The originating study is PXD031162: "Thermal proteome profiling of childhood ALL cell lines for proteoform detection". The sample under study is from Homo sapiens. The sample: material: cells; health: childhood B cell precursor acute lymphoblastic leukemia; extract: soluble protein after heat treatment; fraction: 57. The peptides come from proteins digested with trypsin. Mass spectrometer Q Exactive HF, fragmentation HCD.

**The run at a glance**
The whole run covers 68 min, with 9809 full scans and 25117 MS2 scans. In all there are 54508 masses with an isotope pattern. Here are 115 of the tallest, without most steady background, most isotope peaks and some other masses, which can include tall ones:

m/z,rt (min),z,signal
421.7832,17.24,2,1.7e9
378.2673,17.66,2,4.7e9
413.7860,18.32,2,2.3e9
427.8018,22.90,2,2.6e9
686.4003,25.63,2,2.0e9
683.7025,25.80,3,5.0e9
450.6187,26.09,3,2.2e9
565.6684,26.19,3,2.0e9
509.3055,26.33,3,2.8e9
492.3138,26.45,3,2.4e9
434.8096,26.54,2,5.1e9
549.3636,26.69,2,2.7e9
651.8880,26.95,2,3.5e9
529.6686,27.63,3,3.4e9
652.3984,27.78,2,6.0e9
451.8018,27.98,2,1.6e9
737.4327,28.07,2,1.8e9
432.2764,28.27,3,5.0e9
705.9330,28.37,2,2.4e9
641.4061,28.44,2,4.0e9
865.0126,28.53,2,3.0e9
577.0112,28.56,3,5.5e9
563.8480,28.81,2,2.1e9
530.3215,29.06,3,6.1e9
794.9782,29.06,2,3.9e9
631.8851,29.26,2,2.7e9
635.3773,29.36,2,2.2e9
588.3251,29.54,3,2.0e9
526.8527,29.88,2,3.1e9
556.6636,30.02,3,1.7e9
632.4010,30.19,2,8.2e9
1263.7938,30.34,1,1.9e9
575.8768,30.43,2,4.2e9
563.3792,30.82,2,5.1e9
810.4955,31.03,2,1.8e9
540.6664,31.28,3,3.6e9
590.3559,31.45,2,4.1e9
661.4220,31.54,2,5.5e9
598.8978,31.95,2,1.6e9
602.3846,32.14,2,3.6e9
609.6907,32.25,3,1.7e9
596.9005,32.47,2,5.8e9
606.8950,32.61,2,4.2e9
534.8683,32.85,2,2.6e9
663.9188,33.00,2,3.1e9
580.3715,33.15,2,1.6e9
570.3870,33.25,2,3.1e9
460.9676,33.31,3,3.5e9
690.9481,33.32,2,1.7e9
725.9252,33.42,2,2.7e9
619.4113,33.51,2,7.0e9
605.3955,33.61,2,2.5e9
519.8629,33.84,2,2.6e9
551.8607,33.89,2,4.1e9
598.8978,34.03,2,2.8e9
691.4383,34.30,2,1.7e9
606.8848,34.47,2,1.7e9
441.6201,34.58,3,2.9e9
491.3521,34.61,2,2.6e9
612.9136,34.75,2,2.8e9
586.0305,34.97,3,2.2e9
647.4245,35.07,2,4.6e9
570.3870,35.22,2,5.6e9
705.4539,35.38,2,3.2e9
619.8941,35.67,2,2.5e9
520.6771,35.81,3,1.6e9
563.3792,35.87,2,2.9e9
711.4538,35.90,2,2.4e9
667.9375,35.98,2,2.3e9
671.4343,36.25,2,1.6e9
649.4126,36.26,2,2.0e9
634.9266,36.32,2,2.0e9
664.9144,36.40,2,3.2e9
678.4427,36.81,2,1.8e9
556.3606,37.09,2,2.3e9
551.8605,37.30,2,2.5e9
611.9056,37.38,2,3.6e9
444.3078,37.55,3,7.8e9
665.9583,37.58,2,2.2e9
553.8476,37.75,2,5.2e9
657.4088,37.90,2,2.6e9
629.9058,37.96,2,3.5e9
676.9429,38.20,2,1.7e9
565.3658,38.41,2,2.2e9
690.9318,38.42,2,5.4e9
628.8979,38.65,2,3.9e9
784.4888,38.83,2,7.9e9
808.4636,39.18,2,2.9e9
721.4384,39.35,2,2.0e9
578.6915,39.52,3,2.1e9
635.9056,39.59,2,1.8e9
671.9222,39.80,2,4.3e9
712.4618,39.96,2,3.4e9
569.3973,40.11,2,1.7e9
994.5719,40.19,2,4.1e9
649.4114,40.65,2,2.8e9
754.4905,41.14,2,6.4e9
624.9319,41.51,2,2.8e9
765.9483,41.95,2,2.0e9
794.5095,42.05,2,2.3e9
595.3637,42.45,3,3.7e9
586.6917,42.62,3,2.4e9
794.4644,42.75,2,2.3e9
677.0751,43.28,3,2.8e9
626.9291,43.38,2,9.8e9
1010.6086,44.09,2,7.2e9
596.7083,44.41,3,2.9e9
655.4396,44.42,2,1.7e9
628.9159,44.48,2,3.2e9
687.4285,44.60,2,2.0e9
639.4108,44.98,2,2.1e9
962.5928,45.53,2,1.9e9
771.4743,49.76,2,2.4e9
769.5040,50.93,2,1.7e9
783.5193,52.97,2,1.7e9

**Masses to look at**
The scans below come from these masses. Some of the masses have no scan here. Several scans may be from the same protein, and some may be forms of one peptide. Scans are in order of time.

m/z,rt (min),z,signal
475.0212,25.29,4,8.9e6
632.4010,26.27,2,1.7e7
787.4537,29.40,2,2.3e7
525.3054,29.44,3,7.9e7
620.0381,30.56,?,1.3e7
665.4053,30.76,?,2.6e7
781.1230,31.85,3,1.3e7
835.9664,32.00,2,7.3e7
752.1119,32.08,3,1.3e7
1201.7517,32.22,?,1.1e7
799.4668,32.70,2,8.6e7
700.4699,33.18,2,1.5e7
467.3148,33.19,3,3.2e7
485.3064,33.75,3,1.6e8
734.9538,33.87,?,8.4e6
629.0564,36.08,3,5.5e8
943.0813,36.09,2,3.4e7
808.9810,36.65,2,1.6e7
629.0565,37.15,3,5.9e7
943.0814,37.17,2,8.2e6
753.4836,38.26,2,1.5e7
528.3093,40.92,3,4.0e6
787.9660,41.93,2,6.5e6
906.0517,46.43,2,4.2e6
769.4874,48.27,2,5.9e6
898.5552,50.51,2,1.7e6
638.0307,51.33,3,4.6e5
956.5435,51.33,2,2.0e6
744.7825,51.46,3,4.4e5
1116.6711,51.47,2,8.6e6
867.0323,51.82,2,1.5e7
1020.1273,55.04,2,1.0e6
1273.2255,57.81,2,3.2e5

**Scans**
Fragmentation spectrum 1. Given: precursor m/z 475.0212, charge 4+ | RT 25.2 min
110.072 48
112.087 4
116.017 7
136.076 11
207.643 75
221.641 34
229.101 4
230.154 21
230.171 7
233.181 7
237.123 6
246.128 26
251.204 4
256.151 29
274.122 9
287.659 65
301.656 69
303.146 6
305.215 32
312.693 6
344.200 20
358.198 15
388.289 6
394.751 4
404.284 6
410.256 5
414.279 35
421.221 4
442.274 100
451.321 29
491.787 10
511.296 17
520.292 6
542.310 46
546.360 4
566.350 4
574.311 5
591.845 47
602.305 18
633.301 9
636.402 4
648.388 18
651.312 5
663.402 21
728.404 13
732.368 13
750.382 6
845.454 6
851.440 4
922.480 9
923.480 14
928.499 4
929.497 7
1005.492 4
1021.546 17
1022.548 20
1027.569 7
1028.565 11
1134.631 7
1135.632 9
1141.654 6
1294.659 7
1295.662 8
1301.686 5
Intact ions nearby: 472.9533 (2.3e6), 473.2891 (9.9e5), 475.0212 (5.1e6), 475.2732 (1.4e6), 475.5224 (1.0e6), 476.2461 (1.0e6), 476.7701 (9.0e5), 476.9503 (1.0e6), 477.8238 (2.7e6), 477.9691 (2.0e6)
Fragment annotation:
b1+ 442.274
b2++ 301.656
imm. H 110.072
y7++ 591.845
y6++ 542.310
a1+ 414.279
b1++ 221.641
cleaved tag 305.215
y1+ 451.321
internal-C(cam)L-CO 246.128
y3+ 663.402
y8++ 648.388
b2+ 602.305
b3++ 358.198
y9++ 728.404
imm. Y 136.076
y5++ 491.787
internal-C(cam)L 274.122
internal-VTYR 520.292
y4++ 410.256
a2+ 574.311
internal-TYR 421.221
imm. R-NH3 112.087
y2+ 566.350
Best hit: (tmtpro)-HC(cam)LVTYRPDK(tmtpro) (very high)

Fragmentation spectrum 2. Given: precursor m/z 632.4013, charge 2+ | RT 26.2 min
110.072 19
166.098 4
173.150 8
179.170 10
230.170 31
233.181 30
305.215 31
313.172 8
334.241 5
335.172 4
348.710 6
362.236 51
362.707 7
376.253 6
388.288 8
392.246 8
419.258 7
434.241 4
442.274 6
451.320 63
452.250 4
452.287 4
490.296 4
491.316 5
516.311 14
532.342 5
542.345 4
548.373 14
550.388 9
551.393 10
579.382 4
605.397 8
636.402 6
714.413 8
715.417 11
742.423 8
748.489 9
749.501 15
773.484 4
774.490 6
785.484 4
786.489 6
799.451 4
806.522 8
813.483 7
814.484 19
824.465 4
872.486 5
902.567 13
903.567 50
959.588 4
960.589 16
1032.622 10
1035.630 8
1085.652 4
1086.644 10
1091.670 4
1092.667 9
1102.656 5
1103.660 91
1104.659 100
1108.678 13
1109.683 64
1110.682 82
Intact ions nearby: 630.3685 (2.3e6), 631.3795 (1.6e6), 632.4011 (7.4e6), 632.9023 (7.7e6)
Fragment annotation:
y1+ 451.320
b1+ 362.236
cleaved tag 305.215
b3+ 516.311
y6+ 902.567
y2+ 550.388
y4+ 748.489
b5+ 714.413
b6+ 813.483
a1+ 334.241
a6+ 785.484
Best hit: (tmtpro)-GPGPTVK(tmtpro) (high)

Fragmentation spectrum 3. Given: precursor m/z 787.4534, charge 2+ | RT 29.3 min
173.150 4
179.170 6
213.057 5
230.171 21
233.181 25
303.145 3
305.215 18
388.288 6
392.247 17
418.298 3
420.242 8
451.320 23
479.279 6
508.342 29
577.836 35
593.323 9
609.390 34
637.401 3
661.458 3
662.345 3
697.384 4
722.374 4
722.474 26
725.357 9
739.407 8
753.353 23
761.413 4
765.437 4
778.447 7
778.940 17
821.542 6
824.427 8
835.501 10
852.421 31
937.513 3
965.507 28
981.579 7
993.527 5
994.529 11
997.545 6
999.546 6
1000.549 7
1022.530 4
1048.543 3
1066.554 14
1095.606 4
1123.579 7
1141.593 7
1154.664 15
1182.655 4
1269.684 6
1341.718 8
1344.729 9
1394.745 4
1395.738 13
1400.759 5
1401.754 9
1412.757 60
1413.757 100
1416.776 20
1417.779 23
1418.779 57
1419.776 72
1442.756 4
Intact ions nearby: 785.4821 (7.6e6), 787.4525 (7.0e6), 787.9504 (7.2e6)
Fragment annotation:
y3+ 609.390
b5+ 852.421
y2+ 508.342
b6+ 965.507
y4+ 722.474
y1+ 451.320
b4+ 753.353
cleaved tag 305.215
b1+ 392.247
parent-NH3++ 778.940
b7+ 1066.554
b3+ 593.323
a4+ 725.357
a5+ 824.427
parent-H2O++ 778.447
y6+ 981.579
b8+ 1123.579
y5+ 821.542
b2+ 479.279
y8+ 1182.655
a6+ 937.513
b7-H2O+ 1048.543
Best hit: (tmtpro)-SSNC(cam)VLTGK(tmtpro) (high)

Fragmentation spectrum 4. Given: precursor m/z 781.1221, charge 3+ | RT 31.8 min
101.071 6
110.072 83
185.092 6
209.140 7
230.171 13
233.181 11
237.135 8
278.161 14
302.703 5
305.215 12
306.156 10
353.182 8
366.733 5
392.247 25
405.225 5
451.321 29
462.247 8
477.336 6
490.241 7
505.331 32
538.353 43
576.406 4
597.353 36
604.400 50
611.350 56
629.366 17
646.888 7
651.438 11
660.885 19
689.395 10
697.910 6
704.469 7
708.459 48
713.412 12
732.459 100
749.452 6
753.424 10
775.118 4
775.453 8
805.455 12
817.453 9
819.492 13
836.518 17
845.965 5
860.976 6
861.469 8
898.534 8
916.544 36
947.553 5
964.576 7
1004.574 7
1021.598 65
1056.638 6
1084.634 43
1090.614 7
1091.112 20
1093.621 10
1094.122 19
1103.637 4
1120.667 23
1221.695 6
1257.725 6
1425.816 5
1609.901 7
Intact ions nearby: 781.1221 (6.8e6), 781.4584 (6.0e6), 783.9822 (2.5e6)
Fragment annotation:
b4+ 732.459
imm. H 110.072
y7+ 1021.598
b9++ 611.350
b3+ 604.400
y4+ 708.459
y2+ 538.353
b8+ 1084.634
b6+ 916.544
b2+ 505.331
y1+ 451.321
b1+ 392.247
y8+ 1120.667
b10++ 660.885
y9++ 629.366
y5+ 836.518
y5-NH3+ 819.492
y11++ 713.412
cleaved tag 305.215
y13++ 805.455
y3+ 651.438
b12++ 753.424
internal-PAH 306.156
b11++ 689.395
b13++ 817.453
internal-PAHVG 462.247
b6-H2O+ 898.534
parent-NH3+++ 775.453
internal-PSPA 353.182
internal-HV 237.135
y13+ 1609.901
internal-HV-CO 209.140
y6+ 964.576
internal-PSPAH 490.241
y7-NH3+ 1004.574
a2+ 477.336
b9+ 1221.695
internal-PS 185.092
y14-NH3++ 860.976
y9+ 1257.725
imm. Q 101.071
a8+ 1056.638
y6-NH3+ 947.553
y11+ 1425.816
b14++ 845.965
internal-PAHV 405.225
parent-H2O+++ 775.118
a3+ 576.406
y8-NH3+ 1103.637
Best hit: (tmtpro)-SIVQPSPAHVGQQGLSK(tmtpro) (very high)

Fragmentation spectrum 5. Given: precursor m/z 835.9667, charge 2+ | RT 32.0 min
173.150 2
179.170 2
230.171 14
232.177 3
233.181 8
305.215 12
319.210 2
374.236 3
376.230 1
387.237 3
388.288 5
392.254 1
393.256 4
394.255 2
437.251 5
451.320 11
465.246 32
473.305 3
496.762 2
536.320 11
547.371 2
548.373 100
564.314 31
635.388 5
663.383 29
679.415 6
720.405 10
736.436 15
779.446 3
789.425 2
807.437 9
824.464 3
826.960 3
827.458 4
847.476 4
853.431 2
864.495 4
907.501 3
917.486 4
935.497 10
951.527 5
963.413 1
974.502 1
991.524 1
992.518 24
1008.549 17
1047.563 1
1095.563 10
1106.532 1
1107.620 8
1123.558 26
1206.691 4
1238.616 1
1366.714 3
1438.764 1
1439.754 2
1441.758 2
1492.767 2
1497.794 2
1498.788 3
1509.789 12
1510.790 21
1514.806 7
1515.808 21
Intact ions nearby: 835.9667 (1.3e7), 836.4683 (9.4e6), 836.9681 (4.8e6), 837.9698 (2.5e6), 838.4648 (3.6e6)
Fragment annotation:
y2+ 548.373
b1+ 465.246
b2+ 564.314
b3+ 663.383
b8+ 1123.558
b7+ 992.518
y7+ 1008.549
y4+ 736.436
cleaved tag 305.215
a2+ 536.320
y1+ 451.320
b6+ 935.497
a8+ 1095.563
b4+ 720.405
b5+ 807.437
y8+ 1107.620
y3+ 679.415
a3+ 635.388
a1+ 437.251
y6+ 951.527
y5+ 864.495
y5-NH3+ 847.476
parent-NH3++ 827.458
b6-H2O+ 917.486
y9+ 1206.691
parent-H2O++ 826.960
a6+ 907.501
a5+ 779.446
b5-H2O+ 789.425
y7-NH3+ 991.524
b8-NH3+ 1106.532
b7-H2O+ 974.502
Best hit: (tmtpro)-C(cam)VVGSQGMPK(tmtpro) (very high)

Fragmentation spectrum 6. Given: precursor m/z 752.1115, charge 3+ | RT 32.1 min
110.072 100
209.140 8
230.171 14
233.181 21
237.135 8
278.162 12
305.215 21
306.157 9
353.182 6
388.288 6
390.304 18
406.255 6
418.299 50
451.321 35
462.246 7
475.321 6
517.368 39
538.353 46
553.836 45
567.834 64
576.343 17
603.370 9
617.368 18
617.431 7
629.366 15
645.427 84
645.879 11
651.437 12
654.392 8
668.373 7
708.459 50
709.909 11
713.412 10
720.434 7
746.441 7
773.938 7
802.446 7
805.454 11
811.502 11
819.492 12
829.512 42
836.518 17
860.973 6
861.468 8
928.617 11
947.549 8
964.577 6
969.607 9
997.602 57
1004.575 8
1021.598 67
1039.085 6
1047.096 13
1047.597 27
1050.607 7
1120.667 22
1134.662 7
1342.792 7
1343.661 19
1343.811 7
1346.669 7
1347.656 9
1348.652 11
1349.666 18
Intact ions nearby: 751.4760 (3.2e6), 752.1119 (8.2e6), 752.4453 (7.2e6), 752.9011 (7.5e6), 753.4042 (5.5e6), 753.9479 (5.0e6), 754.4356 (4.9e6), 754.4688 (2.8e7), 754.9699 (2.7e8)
Compared with scan 4, this peptide measures about 87.03 Da lighter. The peaks in common include scan 4's y4+, y5+, y6+, y7+, y8+, y9++, y11++ and y13++. Moved by the same mass: scan 4's b2+ to 418.299 (b1+ here), b3+ to 517.368 (b2+ here), b4+ to 645.427 (b3+ here), b6+ to 829.512 (b5+ here), b8+ to 997.602 (b7+ here).
Fragment annotation:
imm. H 110.072
b3+ 645.427
y7+ 1021.598
b8++ 567.834
b7+ 997.602
y4+ 708.459
b1+ 418.299
y2+ 538.353
b5+ 829.512
b2+ 517.368
y1+ 451.321
y8+ 1120.667
cleaved tag 305.215
b9++ 617.368
a1+ 390.304
y5+ 836.518
y9++ 629.366
y5-NH3+ 819.492
y3+ 651.437
b11++ 709.909
b10++ 645.879
b5-H2O+ 811.502
y13++ 805.454
y11++ 713.412
internal-PAH 306.157
a7+ 969.607
y6-NH3+ 947.549
y7-NH3+ 1004.575
internal-HV 237.135
internal-HV-CO 209.140
y14-NH3++ M+1 861.468
b13++ 802.446
parent-NH3+++ 746.441
b8+ 1134.662
internal-PAHVG 462.246
b12++ 773.938
a3+ 617.431
y6+ 964.577
internal-PSPA 353.182
y14-NH3++ 860.973
Best hit: (tmtpro)-IVQPSPAHVGQQGLSK(tmtpro) (very high)

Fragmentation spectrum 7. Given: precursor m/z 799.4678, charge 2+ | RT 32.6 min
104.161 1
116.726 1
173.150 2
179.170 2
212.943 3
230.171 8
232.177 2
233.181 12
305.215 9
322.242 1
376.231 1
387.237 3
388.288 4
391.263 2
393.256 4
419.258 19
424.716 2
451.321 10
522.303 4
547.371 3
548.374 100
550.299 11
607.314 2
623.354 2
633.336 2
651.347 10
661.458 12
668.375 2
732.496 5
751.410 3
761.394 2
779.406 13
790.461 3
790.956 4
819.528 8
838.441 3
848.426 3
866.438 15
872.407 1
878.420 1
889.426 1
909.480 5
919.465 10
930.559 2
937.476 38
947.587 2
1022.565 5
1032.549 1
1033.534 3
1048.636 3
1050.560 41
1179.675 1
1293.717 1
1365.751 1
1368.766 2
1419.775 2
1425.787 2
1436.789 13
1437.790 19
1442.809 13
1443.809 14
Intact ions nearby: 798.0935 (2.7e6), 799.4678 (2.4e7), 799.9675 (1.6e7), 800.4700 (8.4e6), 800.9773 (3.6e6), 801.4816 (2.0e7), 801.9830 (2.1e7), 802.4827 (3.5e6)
Fragment annotation:
y2+ 548.374
b7+ 1050.560
b6+ 937.476
b1+ 419.258
b5+ 866.438
b4+ 779.406
y3+ 661.458
b2+ 550.299
b3+ 651.347
y1+ 451.321
b6-H2O+ 919.465
cleaved tag 305.215
y5+ 819.528
a7+ 1022.565
y4+ 732.496
a6+ 909.480
a2+ 522.303
parent-NH3++ 790.956
y7+ 1048.636
b7-NH3+ 1033.534
b5-H2O+ 848.426
a5+ 838.441
a4+ 751.410
parent-H2O++ 790.461
y6+ 947.587
a1+ 391.263
b4-H2O+ 761.394
a3+ 623.354
y6-NH3+ 930.559
b3-H2O+ 633.336
b7-H2O+ 1032.549
y8+ 1179.675
Best hit: (tmtpro)-NMTQSALPK(tmtpro) (very high)

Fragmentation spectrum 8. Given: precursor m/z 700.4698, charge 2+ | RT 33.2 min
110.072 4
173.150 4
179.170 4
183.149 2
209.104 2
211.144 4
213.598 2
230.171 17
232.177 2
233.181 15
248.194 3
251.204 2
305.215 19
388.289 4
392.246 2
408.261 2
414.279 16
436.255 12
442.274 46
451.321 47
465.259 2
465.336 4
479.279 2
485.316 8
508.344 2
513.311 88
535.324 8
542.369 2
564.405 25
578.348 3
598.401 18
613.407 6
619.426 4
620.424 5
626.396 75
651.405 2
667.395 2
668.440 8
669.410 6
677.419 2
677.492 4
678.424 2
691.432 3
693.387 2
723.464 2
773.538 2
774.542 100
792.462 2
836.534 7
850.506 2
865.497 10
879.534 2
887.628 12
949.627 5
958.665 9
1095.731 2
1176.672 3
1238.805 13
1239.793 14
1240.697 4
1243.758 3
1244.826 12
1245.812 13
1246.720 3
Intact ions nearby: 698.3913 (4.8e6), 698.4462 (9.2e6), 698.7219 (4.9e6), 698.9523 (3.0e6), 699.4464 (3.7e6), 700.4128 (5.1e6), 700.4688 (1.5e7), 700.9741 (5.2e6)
Fragment annotation:
y4+ 774.542
b2+ 513.311
b3+ 626.396
y1+ 451.321
b1+ 442.274
y2+ 564.405
cleaved tag 305.215
a3+ 598.401
a1+ 414.279
y5+ 887.628
y6+ 958.665
a2+ 485.316
b5+ 836.534
y3+ 677.492
imm. H 110.072
internal-IP 211.144
internal-IP-CO 183.149
Best hit: (tmtpro)-HAIPIIK(tmtpro) (very high)

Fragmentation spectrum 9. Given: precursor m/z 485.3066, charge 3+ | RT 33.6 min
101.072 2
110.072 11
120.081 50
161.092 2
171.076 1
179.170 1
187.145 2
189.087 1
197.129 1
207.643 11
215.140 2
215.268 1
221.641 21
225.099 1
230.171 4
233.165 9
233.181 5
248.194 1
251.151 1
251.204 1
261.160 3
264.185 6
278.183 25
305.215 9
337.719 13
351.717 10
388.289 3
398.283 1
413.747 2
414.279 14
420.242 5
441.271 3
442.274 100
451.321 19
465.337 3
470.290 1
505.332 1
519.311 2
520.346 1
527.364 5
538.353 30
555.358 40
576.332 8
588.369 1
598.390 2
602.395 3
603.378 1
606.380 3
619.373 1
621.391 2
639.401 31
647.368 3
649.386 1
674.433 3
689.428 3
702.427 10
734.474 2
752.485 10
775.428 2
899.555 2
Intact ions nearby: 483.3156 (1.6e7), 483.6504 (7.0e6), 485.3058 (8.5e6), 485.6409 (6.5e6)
Fragment annotation:
b1+ 442.274
imm. F 120.081
b2+ 555.358
y3+ 639.401
y2+ 538.353
b2++ 278.183
b1++ 221.641
y1+ 451.321
a1+ 414.279
imm. H 110.072
b3+ 702.427
b3++ 351.717
y4+ 752.485
internal-LF-CO 233.165
cleaved tag 305.215
a2+ 527.364
internal-LF 261.160
a3+ 674.433
y5-H2O++ 441.271
internal-LT-CO 187.145
y5+ 899.555
y3-H2O+ 621.391
internal-TS-CO 161.092
y4-H2O+ 734.474
internal-LT 215.140
internal-TS 189.087
y2-H2O+ 520.346
internal-TS-H2O 171.076
internal-LT-H2O 197.129
Best hit: (tmtpro)-HLFLTSK(tmtpro) (very high)

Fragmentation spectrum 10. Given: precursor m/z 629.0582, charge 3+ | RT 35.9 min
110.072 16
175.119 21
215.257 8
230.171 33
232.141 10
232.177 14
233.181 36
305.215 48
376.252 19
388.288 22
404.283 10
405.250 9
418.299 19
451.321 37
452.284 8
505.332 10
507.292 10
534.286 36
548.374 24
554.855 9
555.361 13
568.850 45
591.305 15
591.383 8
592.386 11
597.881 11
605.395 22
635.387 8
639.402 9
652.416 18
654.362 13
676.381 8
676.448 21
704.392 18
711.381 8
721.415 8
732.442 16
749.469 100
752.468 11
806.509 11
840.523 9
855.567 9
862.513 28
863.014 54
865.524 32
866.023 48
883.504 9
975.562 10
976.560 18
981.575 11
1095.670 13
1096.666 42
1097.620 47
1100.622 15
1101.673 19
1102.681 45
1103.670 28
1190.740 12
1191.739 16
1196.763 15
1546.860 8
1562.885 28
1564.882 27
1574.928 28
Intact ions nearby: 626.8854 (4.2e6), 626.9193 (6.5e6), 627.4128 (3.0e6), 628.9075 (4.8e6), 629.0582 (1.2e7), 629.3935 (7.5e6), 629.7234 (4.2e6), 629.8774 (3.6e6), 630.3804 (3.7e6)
Fragment annotation:
y7+ 749.469
cleaved tag 305.215
b6++ 568.850
b3+ 534.286
y1+ 175.119
y10++ 676.448
y6+ 652.416
b5+ 704.392
y7-NH3+ 732.442
b4+ 591.305
y5+ 555.361
y2+ 232.141
internal-PPPI 405.250
y6-NH3+ 635.387
Best hit: (tmtpro)-GGDGIK(tmtpro)PPPIIGR (very high)

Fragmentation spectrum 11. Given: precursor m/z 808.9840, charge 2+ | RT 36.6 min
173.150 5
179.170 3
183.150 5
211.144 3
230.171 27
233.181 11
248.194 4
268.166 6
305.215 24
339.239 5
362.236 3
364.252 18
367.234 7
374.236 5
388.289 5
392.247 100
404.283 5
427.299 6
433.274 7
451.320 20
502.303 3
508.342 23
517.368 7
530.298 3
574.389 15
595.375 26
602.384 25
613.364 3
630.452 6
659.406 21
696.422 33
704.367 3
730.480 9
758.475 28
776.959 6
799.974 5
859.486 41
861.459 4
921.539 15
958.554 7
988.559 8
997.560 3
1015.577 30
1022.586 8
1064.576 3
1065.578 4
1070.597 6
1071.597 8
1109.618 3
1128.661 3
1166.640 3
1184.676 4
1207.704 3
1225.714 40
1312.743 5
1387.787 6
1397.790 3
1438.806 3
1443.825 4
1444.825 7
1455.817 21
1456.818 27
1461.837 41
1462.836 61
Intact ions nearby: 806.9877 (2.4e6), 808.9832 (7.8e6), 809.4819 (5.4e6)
Fragment annotation:
b1+ 392.247
y5+ 859.486
y9+ 1225.714
y4+ 696.422
y7+ 1015.577
b5+ 758.475
y3+ 595.375
b3+ 602.384
cleaved tag 305.215
y2+ 508.342
b4+ 659.406
y1+ 451.320
a1+ 364.252
a3+ 574.389
b6+ 921.539
a5+ 730.480
b7+ 1022.586
y6+ 958.554
internal-PIGV 367.234
internal-PIG 268.166
internal-PI-CO 183.150
parent-H2O++ 799.974
b8+ 1109.618
y8+ 1128.661
y7-H2O+ 997.560
y9++ 613.364
internal-PI 211.144
b9+ 1166.640
y9-H2O+ 1207.704
internal-PIGVY 530.298
Best hit: (tmtpro)-SPIGVYTSGK(tmtpro) (very high)

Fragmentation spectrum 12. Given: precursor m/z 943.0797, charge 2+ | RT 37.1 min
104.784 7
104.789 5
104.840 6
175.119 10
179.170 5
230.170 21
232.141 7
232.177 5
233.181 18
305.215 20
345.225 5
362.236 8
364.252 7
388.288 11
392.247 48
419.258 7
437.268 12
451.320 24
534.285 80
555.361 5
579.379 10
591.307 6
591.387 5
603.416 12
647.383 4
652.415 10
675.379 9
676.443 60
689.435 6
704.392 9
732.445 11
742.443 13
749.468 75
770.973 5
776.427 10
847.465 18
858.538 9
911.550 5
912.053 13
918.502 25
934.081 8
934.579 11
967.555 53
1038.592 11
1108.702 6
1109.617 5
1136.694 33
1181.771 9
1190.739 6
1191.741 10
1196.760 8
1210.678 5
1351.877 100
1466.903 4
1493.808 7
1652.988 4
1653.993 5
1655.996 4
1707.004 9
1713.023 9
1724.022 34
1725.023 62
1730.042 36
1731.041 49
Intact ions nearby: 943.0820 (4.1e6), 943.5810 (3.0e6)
The same neutral mass as scan 10, in a different charge state. Shared peaks include that scan's b4+, b5+, y1+, y2+, y5+, y6+, y7+ and y10++.
Fragment annotation:
y10+ 1351.877
b3+ 534.285
y7+ 749.468
y10++ 676.443
b6+ 1136.694
cleaved tag 305.215
internal-GIK(tmtpro) 603.416
parent-H2O++ M+1 934.579
y7-NH3+ 732.445
y6+ 652.415
y1+ 175.119
b5+ 704.392
y8+ 1181.771
parent-H2O++ 934.081
b1+ 362.236
y2+ 232.141
b2+ 419.258
a6+ 1108.702
b4+ 591.307
y5+ 555.361
b10++ 770.973
y8++ 591.387
y3+ 345.225
y11+ 1466.903
Best hit: (tmtpro)-GGDGIK(tmtpro)PPPIIGR (very high)

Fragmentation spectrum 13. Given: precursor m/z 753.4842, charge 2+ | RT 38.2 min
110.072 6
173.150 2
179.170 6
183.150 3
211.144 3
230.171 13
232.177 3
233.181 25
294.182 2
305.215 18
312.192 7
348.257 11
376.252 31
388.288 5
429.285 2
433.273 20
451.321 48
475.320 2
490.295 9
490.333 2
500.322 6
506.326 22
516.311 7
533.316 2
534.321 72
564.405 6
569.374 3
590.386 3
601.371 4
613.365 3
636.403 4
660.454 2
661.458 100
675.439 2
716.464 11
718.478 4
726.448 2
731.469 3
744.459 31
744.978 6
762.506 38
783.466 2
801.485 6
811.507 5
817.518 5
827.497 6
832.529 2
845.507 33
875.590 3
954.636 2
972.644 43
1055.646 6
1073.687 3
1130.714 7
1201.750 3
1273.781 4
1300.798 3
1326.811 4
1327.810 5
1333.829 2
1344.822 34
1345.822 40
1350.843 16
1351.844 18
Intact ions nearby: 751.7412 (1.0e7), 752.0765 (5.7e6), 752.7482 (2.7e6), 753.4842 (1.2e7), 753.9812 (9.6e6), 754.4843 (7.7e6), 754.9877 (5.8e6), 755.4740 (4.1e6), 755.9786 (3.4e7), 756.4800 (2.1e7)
Fragment annotation:
y3+ 661.458
b3+ 534.321
y1+ 451.321
y6+ 972.644
y4+ 762.506
b6+ 845.507
b5+ 744.459
b1+ 376.252
a3+ 506.326
b2+ 433.273
cleaved tag 305.215
a1+ 348.257
a5+ 716.464
b3-H2O+ 516.311
y8+ 1130.714
internal-TPI 312.192
b6-H2O+ 827.497
y2+ 564.405
b8+ 1055.646
y7+ 1073.687
b4-H2O+ 613.365
internal-PI 211.144
internal-PI-CO 183.150
y5+ 875.590
y6-H2O+ 954.636
b5-H2O+ 726.448
internal-TPI-H2O 294.182
Best hit: (tmtpro)-AGTPITPLK(tmtpro) (very high)

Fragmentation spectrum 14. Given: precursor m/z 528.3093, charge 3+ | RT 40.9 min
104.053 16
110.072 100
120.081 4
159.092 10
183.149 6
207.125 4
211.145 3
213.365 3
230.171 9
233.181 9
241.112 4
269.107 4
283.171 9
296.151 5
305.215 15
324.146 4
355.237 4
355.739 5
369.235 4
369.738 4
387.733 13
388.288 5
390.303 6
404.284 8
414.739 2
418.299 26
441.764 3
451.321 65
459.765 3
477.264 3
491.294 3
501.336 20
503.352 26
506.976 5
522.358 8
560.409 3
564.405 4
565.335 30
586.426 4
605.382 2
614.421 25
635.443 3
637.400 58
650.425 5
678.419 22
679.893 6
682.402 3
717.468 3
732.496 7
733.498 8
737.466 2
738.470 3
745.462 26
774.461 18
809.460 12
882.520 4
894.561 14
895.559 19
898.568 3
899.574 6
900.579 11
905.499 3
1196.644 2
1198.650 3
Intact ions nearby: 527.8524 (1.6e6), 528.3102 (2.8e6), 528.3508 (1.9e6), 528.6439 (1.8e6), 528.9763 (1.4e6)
Fragment annotation:
imm. H 110.072
y1+ 451.321
y2+ 637.400
b2+ 565.335
b1+ 418.299
b4-CH4SO+ 745.462
b3-CH4SO+ 614.421
b3+ 678.419
b2-CH4SO+ 501.336
y3+ 774.461
imm. M 104.053
cleaved tag 305.215
y3++ 387.733
b4+ 809.460
imm. W 159.092
a1+ 390.303
internal-HW-CO 296.151
parent-CH4SO+++ 506.976
a3+ 650.425
internal-MH 269.107
internal-HW 324.146
b5-CH4SO+ 882.520
internal-MH-CO 241.112
y4+ 905.499
Best hit: (tmtpro)-LM(ox)IMHWK(tmtpro) (very high)

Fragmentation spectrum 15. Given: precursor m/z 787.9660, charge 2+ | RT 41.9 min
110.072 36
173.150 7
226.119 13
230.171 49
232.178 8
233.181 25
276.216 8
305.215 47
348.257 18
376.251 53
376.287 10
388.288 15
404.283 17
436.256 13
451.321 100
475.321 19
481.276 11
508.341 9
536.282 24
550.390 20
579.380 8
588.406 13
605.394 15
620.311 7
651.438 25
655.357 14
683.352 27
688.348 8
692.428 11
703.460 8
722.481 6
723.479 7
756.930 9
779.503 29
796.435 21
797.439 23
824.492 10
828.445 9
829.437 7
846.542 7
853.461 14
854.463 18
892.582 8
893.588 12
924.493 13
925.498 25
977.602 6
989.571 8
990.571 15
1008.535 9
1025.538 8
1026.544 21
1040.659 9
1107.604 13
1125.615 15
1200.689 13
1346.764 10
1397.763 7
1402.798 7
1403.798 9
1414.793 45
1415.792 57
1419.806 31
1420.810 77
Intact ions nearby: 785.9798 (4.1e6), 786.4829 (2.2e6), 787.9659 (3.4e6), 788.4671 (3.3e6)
Fragment annotation:
y1+ 451.321
b1+ 376.251
cleaved tag 305.215
y5+ 779.503
b3+ 683.352
y3+ 651.438
b2+ 536.282
b4+ 796.435
y2+ 550.390
a1+ 348.257
a3+ 655.357
b5+ 853.461
b6+ 924.493
y6+ 892.582
b7+ 1025.538
y4+ 722.481
Best hit: (tmtpro)-AC(cam)FLGATVK(tmtpro) (very high)

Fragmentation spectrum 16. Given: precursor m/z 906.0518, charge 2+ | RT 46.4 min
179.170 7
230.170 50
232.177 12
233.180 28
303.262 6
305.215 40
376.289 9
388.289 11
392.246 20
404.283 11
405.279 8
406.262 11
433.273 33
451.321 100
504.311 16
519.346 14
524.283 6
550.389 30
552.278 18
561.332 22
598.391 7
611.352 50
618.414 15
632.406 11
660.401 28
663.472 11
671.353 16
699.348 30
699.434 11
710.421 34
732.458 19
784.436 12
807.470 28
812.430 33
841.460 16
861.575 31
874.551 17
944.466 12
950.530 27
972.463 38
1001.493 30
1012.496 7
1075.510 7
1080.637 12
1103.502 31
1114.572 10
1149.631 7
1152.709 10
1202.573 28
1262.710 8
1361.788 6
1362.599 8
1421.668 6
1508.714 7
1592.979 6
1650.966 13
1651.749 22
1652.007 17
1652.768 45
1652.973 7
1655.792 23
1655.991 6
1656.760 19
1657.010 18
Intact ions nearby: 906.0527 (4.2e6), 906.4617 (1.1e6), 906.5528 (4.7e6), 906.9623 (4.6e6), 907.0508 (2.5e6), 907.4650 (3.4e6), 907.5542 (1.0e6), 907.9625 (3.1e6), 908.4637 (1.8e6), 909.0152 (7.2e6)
Fragment annotation:
y1+ 451.321
cleaved tag 305.215
b1+ 433.273
y5+ 861.575
y2+ 550.389
b4+ 660.401
b5+ 807.470
b6+ 950.530
b3+ 561.332
b2+ 504.311
a4+ 632.406
y3+ 663.472
a1+ 405.279
Best hit: (tmtpro)-QAGVFE(me)PTIVK(tmtpro) (high)

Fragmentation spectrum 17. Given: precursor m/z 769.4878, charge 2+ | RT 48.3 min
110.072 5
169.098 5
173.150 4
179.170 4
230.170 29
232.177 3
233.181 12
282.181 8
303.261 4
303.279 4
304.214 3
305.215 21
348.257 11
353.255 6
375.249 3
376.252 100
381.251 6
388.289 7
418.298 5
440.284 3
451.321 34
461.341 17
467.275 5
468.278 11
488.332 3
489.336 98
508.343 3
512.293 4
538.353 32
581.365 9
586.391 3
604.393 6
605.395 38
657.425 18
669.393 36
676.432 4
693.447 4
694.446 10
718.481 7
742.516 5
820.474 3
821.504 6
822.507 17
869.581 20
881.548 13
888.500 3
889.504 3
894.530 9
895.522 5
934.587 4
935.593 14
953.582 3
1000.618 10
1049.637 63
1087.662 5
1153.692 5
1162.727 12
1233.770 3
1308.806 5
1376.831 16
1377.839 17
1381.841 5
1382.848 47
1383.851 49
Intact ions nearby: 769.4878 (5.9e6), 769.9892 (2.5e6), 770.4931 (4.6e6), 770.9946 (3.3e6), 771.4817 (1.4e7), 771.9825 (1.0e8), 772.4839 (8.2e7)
Fragment annotation:
b1+ 376.252
b2+ 489.336
y7+ 1049.637
y3+ 669.393
y1+ 451.321
y2+ 538.353
cleaved tag 305.215
b6+ 869.581
b4+ 657.425
a2+ 461.341
y5+ 881.548
y8+ 1162.727
a1+ 348.257
y6-NH3++ 468.278
b7+ 1000.618
internal-LPA 282.181
internal-PALV 381.251
internal-PA 169.098
b8+ 1087.662
internal-PALVM 512.293
b3+ 586.391
Best hit: (tmtpro)-ALPALVMSK(tmtpro) (very high)

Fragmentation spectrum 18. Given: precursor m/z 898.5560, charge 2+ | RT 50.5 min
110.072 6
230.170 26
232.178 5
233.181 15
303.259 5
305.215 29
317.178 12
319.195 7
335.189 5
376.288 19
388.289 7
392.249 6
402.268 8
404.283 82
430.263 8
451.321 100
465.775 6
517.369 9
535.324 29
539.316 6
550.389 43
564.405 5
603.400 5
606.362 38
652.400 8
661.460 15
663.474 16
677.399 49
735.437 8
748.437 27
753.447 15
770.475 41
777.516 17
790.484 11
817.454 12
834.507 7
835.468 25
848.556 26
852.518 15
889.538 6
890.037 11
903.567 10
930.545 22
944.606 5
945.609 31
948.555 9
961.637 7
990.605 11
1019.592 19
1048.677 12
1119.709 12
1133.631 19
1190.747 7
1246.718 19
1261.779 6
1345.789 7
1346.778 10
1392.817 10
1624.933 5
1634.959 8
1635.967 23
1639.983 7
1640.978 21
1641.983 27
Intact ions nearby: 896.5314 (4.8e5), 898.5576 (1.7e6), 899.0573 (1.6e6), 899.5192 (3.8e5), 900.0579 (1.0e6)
Fragment annotation:
y1+ 451.321
b1+ 404.283
b4+ 677.399
y2+ 550.389
b3+ 606.362
b2+ 535.324
cleaved tag 305.215
b5+ 748.437
y5+ 848.556
b6+ 835.468
b7-H2O+ 930.545
a1+ 376.288
b9+ 1133.631
b8+ 1019.592
b10+ 1246.718
y4+ 777.516
y3+ 663.474
b6-H2O+ 817.454
y8+ 1119.709
y7+ 1048.677
parent-NH3++ 890.037
y11+ 1392.817
b7+ 948.555
y9+ 1190.747
y6+ 961.637
b11+ 1345.789
y10+ 1261.779
y6-NH3+ 944.606
Best hit: (tmtpro)-VMAAASIANIVK(tmtpro) (very high)

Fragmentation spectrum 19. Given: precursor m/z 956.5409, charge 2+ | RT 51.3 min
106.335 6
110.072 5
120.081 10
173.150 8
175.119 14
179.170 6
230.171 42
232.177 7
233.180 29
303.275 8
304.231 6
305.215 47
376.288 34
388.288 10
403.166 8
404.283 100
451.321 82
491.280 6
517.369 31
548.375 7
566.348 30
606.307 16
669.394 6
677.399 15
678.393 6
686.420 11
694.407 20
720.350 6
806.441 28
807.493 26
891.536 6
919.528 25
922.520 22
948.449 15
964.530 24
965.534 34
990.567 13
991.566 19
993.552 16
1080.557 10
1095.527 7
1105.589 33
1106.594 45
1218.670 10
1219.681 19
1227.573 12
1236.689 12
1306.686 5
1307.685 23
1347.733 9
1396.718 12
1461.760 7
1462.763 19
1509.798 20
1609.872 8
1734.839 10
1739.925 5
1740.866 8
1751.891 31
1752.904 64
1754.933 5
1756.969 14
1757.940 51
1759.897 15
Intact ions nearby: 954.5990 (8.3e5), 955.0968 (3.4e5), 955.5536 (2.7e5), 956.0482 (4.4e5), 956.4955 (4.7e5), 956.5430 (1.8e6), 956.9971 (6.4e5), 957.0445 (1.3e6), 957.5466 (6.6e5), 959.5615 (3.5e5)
Fragment annotation:
b1+ 404.283
y1+ 451.321
cleaved tag 305.215
b7+ M+1 1106.594
a1+ 376.288
b7+ 1105.589
b2+ 517.369
y2+ 566.348
b4+ 806.441
y4+ 807.493
b5+ 919.528
y5+ 922.520
y3+ 694.407
y6+ 993.552
b3+ 677.399
b6+ 990.567
b8+ 1218.670
internal-LC(cam)E 403.166
b10+ 1461.760
a5+ 891.536
Best hit: (tmtpro)-VLC(cam)ELADLQDK(tmtpro) (very high)

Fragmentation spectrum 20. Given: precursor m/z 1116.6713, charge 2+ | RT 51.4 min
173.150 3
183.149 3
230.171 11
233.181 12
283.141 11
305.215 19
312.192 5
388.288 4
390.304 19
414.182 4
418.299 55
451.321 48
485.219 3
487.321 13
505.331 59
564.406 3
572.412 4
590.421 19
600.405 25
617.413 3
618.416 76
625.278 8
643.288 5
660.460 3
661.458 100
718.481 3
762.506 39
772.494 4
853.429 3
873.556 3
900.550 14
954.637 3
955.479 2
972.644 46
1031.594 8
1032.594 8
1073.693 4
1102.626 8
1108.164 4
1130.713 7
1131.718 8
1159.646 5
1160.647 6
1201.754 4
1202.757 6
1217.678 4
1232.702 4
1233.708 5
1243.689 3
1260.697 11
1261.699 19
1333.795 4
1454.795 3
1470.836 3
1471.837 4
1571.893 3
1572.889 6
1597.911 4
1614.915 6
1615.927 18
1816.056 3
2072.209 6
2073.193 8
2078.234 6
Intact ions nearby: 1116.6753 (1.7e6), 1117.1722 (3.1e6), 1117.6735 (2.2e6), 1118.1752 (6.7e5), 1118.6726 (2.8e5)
Relative to scan 13, the neutral mass is about 726.37 Da heavier. Shared peaks include scan 13's y1+, y2+, y3+, y4+, y6+, y7+ and y8+. Shifted by that mass: that scan's b1+ to 1102.626 (b8+ here), b2+ to 1159.646 (b9+ here), b3+ to 1260.697 (b10+ here), b5+ to 1470.836 (b12+ here), b6+ to 1571.893 (b13+ here).
Fragment annotation:
y3+ 661.458
b3+ 618.416
b2+ 505.331
b1+ 418.299
y1+ 451.321
y6+ 972.644
y4+ 762.506
b3-H2O+ 600.405
a1+ 390.304
a3+ 590.421
cleaved tag 305.215
b6+ 900.550
b2-H2O+ 487.321
internal-PGQ 283.141
b10+ 1260.697
b7+ M+1 1032.594
b7+ 1031.594
b8+ 1102.626
y8+ M+1 1131.718
y8+ 1130.713
b9+ M+1 1160.647
y13+ 1614.915
internal-TPI 312.192
b9+ 1159.646
a10+ M+1 1233.708
y13-NH3+ 1597.911
parent-NH3++ 1108.164
b12+ M+1 1471.837
b5+ 772.494
y9+ 1201.754
internal-PGQM 414.182
a10+ 1232.702
y7+ 1073.693
internal-PGQMA 485.219
y2+ 564.406
b12+ 1470.836
b13+ 1571.893
y6-H2O+ 954.637
Best hit: (tmtpro)-ISLPGQMAGTPITPLK(tmtpro) (very high)

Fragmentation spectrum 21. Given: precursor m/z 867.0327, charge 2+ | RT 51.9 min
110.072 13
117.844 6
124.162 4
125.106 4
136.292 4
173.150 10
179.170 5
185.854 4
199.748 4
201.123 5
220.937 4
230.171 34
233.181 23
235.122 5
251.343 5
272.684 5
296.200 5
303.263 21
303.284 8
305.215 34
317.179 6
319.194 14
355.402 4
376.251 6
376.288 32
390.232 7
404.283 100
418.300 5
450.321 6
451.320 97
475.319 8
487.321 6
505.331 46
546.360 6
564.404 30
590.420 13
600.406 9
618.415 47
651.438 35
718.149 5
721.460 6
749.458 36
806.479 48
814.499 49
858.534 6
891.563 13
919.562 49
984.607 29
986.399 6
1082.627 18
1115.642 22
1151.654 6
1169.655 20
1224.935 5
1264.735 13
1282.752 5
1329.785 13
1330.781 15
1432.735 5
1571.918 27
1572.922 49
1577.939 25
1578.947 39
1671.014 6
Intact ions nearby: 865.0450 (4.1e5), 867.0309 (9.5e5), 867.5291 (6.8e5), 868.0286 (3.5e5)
Fragment annotation:
b1+ 404.283
y1+ 451.320
b6+ 919.562
y4+ 814.499
b5+ 806.479
b3+ 618.415
b2+ 505.331
b4+ 749.458
y3+ 651.438
cleaved tag 305.215
a1+ 376.288
y2+ 564.404
y6+ 984.607
y7+ 1115.642
b8+ 1169.655
b7+ 1082.627
y9+ M+1 1330.781
y9+ 1329.785
b9-H2O+ 1264.735
a6+ 891.563
a3+ 590.420
b3-H2O+ 600.406
b8-H2O+ 1151.654
a4+ 721.460
b2-H2O+ 487.321
b9+ 1282.752
internal-SI 201.123
Best hit: (tmtpro)-VTIMGIYSIK(tmtpro) (very high)

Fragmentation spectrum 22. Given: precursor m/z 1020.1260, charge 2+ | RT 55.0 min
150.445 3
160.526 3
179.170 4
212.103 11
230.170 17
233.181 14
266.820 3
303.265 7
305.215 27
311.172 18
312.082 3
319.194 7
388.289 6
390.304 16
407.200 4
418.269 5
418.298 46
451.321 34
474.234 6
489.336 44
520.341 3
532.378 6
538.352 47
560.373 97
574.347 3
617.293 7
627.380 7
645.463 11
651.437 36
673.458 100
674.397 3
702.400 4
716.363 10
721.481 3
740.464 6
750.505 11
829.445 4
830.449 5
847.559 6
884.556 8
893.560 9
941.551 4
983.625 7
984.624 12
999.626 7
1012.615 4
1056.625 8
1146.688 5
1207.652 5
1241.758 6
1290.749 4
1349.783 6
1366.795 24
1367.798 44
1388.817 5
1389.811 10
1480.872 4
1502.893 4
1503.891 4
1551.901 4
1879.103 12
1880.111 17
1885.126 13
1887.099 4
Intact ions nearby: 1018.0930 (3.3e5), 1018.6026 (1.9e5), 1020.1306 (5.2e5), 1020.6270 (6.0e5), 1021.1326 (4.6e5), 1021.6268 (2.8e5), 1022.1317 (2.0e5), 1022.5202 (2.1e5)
Fragment annotation:
b4+ 673.458
b3+ 560.373
y2+ 538.352
b1+ 418.298
b2+ 489.336
y3+ 651.437
y1+ 451.321
cleaved tag 305.215
y9+ 1366.795
internal-PNV 311.172
a1+ 390.304
y4+ 750.505
a4+ 645.463
internal-PN 212.103
internal-PNVYE(me)V 716.363
y5+ 893.560
b6+ 884.556
y6+ 1056.625
b7+ 983.625
internal-PNVYE(me) 617.293
a3+ 532.378
internal-PNVY 474.234
b8+ 1146.688
b10+ 1388.817
y2-H2O+ 520.341
Best hit: (tmtpro)-LAALPNVYE(me)VISK(tmtpro) (high)

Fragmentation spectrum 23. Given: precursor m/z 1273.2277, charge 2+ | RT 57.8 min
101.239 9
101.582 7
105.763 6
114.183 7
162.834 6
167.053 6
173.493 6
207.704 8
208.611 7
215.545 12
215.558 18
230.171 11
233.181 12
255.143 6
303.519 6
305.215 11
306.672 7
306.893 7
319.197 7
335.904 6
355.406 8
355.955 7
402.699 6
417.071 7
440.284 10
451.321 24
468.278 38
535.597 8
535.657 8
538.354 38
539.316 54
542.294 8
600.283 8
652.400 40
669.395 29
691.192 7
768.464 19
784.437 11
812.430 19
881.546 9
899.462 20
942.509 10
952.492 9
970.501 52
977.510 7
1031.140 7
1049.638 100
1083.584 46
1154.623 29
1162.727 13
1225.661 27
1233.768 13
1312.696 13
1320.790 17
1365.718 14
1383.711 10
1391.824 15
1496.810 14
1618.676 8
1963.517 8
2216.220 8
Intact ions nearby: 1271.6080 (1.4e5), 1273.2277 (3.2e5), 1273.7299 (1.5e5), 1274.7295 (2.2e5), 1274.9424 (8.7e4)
Relative to scan 17, the neutral mass is about 1007.48 Da heavier. The peaks in common include scan 17's y1+, y2+, y3+, y5+, y7+ and y8+. Shifted by that mass: scan 17's b2+ to 1496.810 (b12+ here).
Fragment annotation:
y7+ 1049.638
b2+ 539.316
b6+ 970.501
b7+ 1083.584
b3+ 652.400
y2+ 538.354
b1+ 468.278
b8+ 1154.623
y3+ 669.395
b9+ 1225.661
y1+ 451.321
b5+ 899.462
b4+ 812.430
y4+ 768.464
y10+ 1320.790
y11+ 1391.824
b12+ 1496.810
b11-H2O+ 1365.718
y9+ 1233.768
b10+ 1312.696
y8+ 1162.727
cleaved tag 305.215
a4+ 784.437
a6+ 942.509
a1+ 440.284
b6-H2O+ 952.492
y5+ 881.546
Best hit: (tmtpro)-YAIC(cam)SALAASALPALVMSK(tmtpro) (very high)

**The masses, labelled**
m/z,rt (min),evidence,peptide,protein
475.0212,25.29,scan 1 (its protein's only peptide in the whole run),(tmtpro)-HC(cam)LVTYRPDK(tmtpro),RFWD3 (rests on one peptide)
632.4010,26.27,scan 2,(tmtpro)-GPGPTVK(tmtpro),BROX
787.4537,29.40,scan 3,(tmtpro)-SSNC(cam)VLTGK(tmtpro),POLR3B
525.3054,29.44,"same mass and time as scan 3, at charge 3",(tmtpro)-SSNC(cam)VLTGK(tmtpro),POLR3B
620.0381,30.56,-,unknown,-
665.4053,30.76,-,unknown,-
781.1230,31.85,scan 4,(tmtpro)-SIVQPSPAHVGQQGLSK(tmtpro),GATAD2B
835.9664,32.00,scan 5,(tmtpro)-C(cam)VVGSQGMPK(tmtpro),TCP1
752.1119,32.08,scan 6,(tmtpro)-IVQPSPAHVGQQGLSK(tmtpro),GATAD2B
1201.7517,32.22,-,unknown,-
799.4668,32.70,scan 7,(tmtpro)-NMTQSALPK(tmtpro),OLA1
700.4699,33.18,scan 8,(tmtpro)-HAIPIIK(tmtpro),DDX3X (or a close relative)
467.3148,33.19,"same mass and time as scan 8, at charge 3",(tmtpro)-HAIPIIK(tmtpro),DDX3X (or a close relative)
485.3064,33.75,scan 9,(tmtpro)-HLFLTSK(tmtpro),OLA1
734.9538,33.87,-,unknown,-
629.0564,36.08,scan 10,(tmtpro)-GGDGIK(tmtpro)PPPIIGR,OLA1
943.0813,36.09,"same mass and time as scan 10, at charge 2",(tmtpro)-GGDGIK(tmtpro)PPPIIGR,OLA1
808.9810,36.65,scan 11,(tmtpro)-SPIGVYTSGK(tmtpro),MCM5
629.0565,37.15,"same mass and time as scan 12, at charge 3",(tmtpro)-GGDGIK(tmtpro)PPPIIGR,OLA1
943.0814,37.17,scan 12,(tmtpro)-GGDGIK(tmtpro)PPPIIGR,OLA1
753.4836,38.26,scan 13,(tmtpro)-AGTPITPLK(tmtpro),GORASP2
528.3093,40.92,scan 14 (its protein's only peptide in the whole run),(tmtpro)-LM(ox)IMHWK(tmtpro),TCEAL1 (rests on one peptide)
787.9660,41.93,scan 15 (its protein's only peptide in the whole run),(tmtpro)-AC(cam)FLGATVK(tmtpro),L2HGDH (rests on one peptide)
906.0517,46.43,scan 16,(tmtpro)-QAGVFE(me)PTIVK(tmtpro),TCP1
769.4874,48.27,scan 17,(tmtpro)-ALPALVMSK(tmtpro),RPL4
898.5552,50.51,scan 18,(tmtpro)-VMAAASIANIVK(tmtpro),TCP1
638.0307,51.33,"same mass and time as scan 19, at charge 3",(tmtpro)-VLC(cam)ELADLQDK(tmtpro),TCP1
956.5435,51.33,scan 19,(tmtpro)-VLC(cam)ELADLQDK(tmtpro),TCP1
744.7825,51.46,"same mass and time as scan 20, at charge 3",(tmtpro)-ISLPGQMAGTPITPLK(tmtpro),GORASP2
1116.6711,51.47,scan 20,(tmtpro)-ISLPGQMAGTPITPLK(tmtpro),GORASP2
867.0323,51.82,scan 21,(tmtpro)-VTIMGIYSIK(tmtpro),MCM5
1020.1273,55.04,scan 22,(tmtpro)-LAALPNVYE(me)VISK(tmtpro),MCM5
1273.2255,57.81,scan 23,(tmtpro)-YAIC(cam)SALAASALPALVMSK(tmtpro),RPL4

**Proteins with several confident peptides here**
- Scans 4 and 6: 2 peptides of Transcriptional repressor p66-beta (GATAD2B, Q8WXI9). These scans cover residues 208-224 of its 593 residues.
- Scans 5, 16, 18 and 19: 4 peptides of T-complex protein 1 subunit alpha (TCP1, P17987). These scans cover residues 22-33, 74-84, 218-227 and 500-510 of its 556 residues.
- Scans 7, 9, 10 and 12: 3 peptides of Obg-like ATPase 1 (OLA1, Q9NTK5). These scans cover residues 6-18, 217-223 and 286-294 of its 396 residues.
- Scans 11, 21 and 22: 3 peptides of DNA replication licensing factor MCM5 (MCM5, P33992). These scans cover residues 263-272, 325-337 and 398-407 of its 734 residues.
- Scans 13 and 20: 2 peptides of Golgi reassembly-stacking protein 2 (GORASP2, Q9H8Y8). These scans cover residues 213-228 of its 452 residues.
- Scans 17 and 23: 2 peptides of Large ribosomal subunit protein uL4 (RPL4, P36578). These scans cover residues 122-140 of its 427 residues.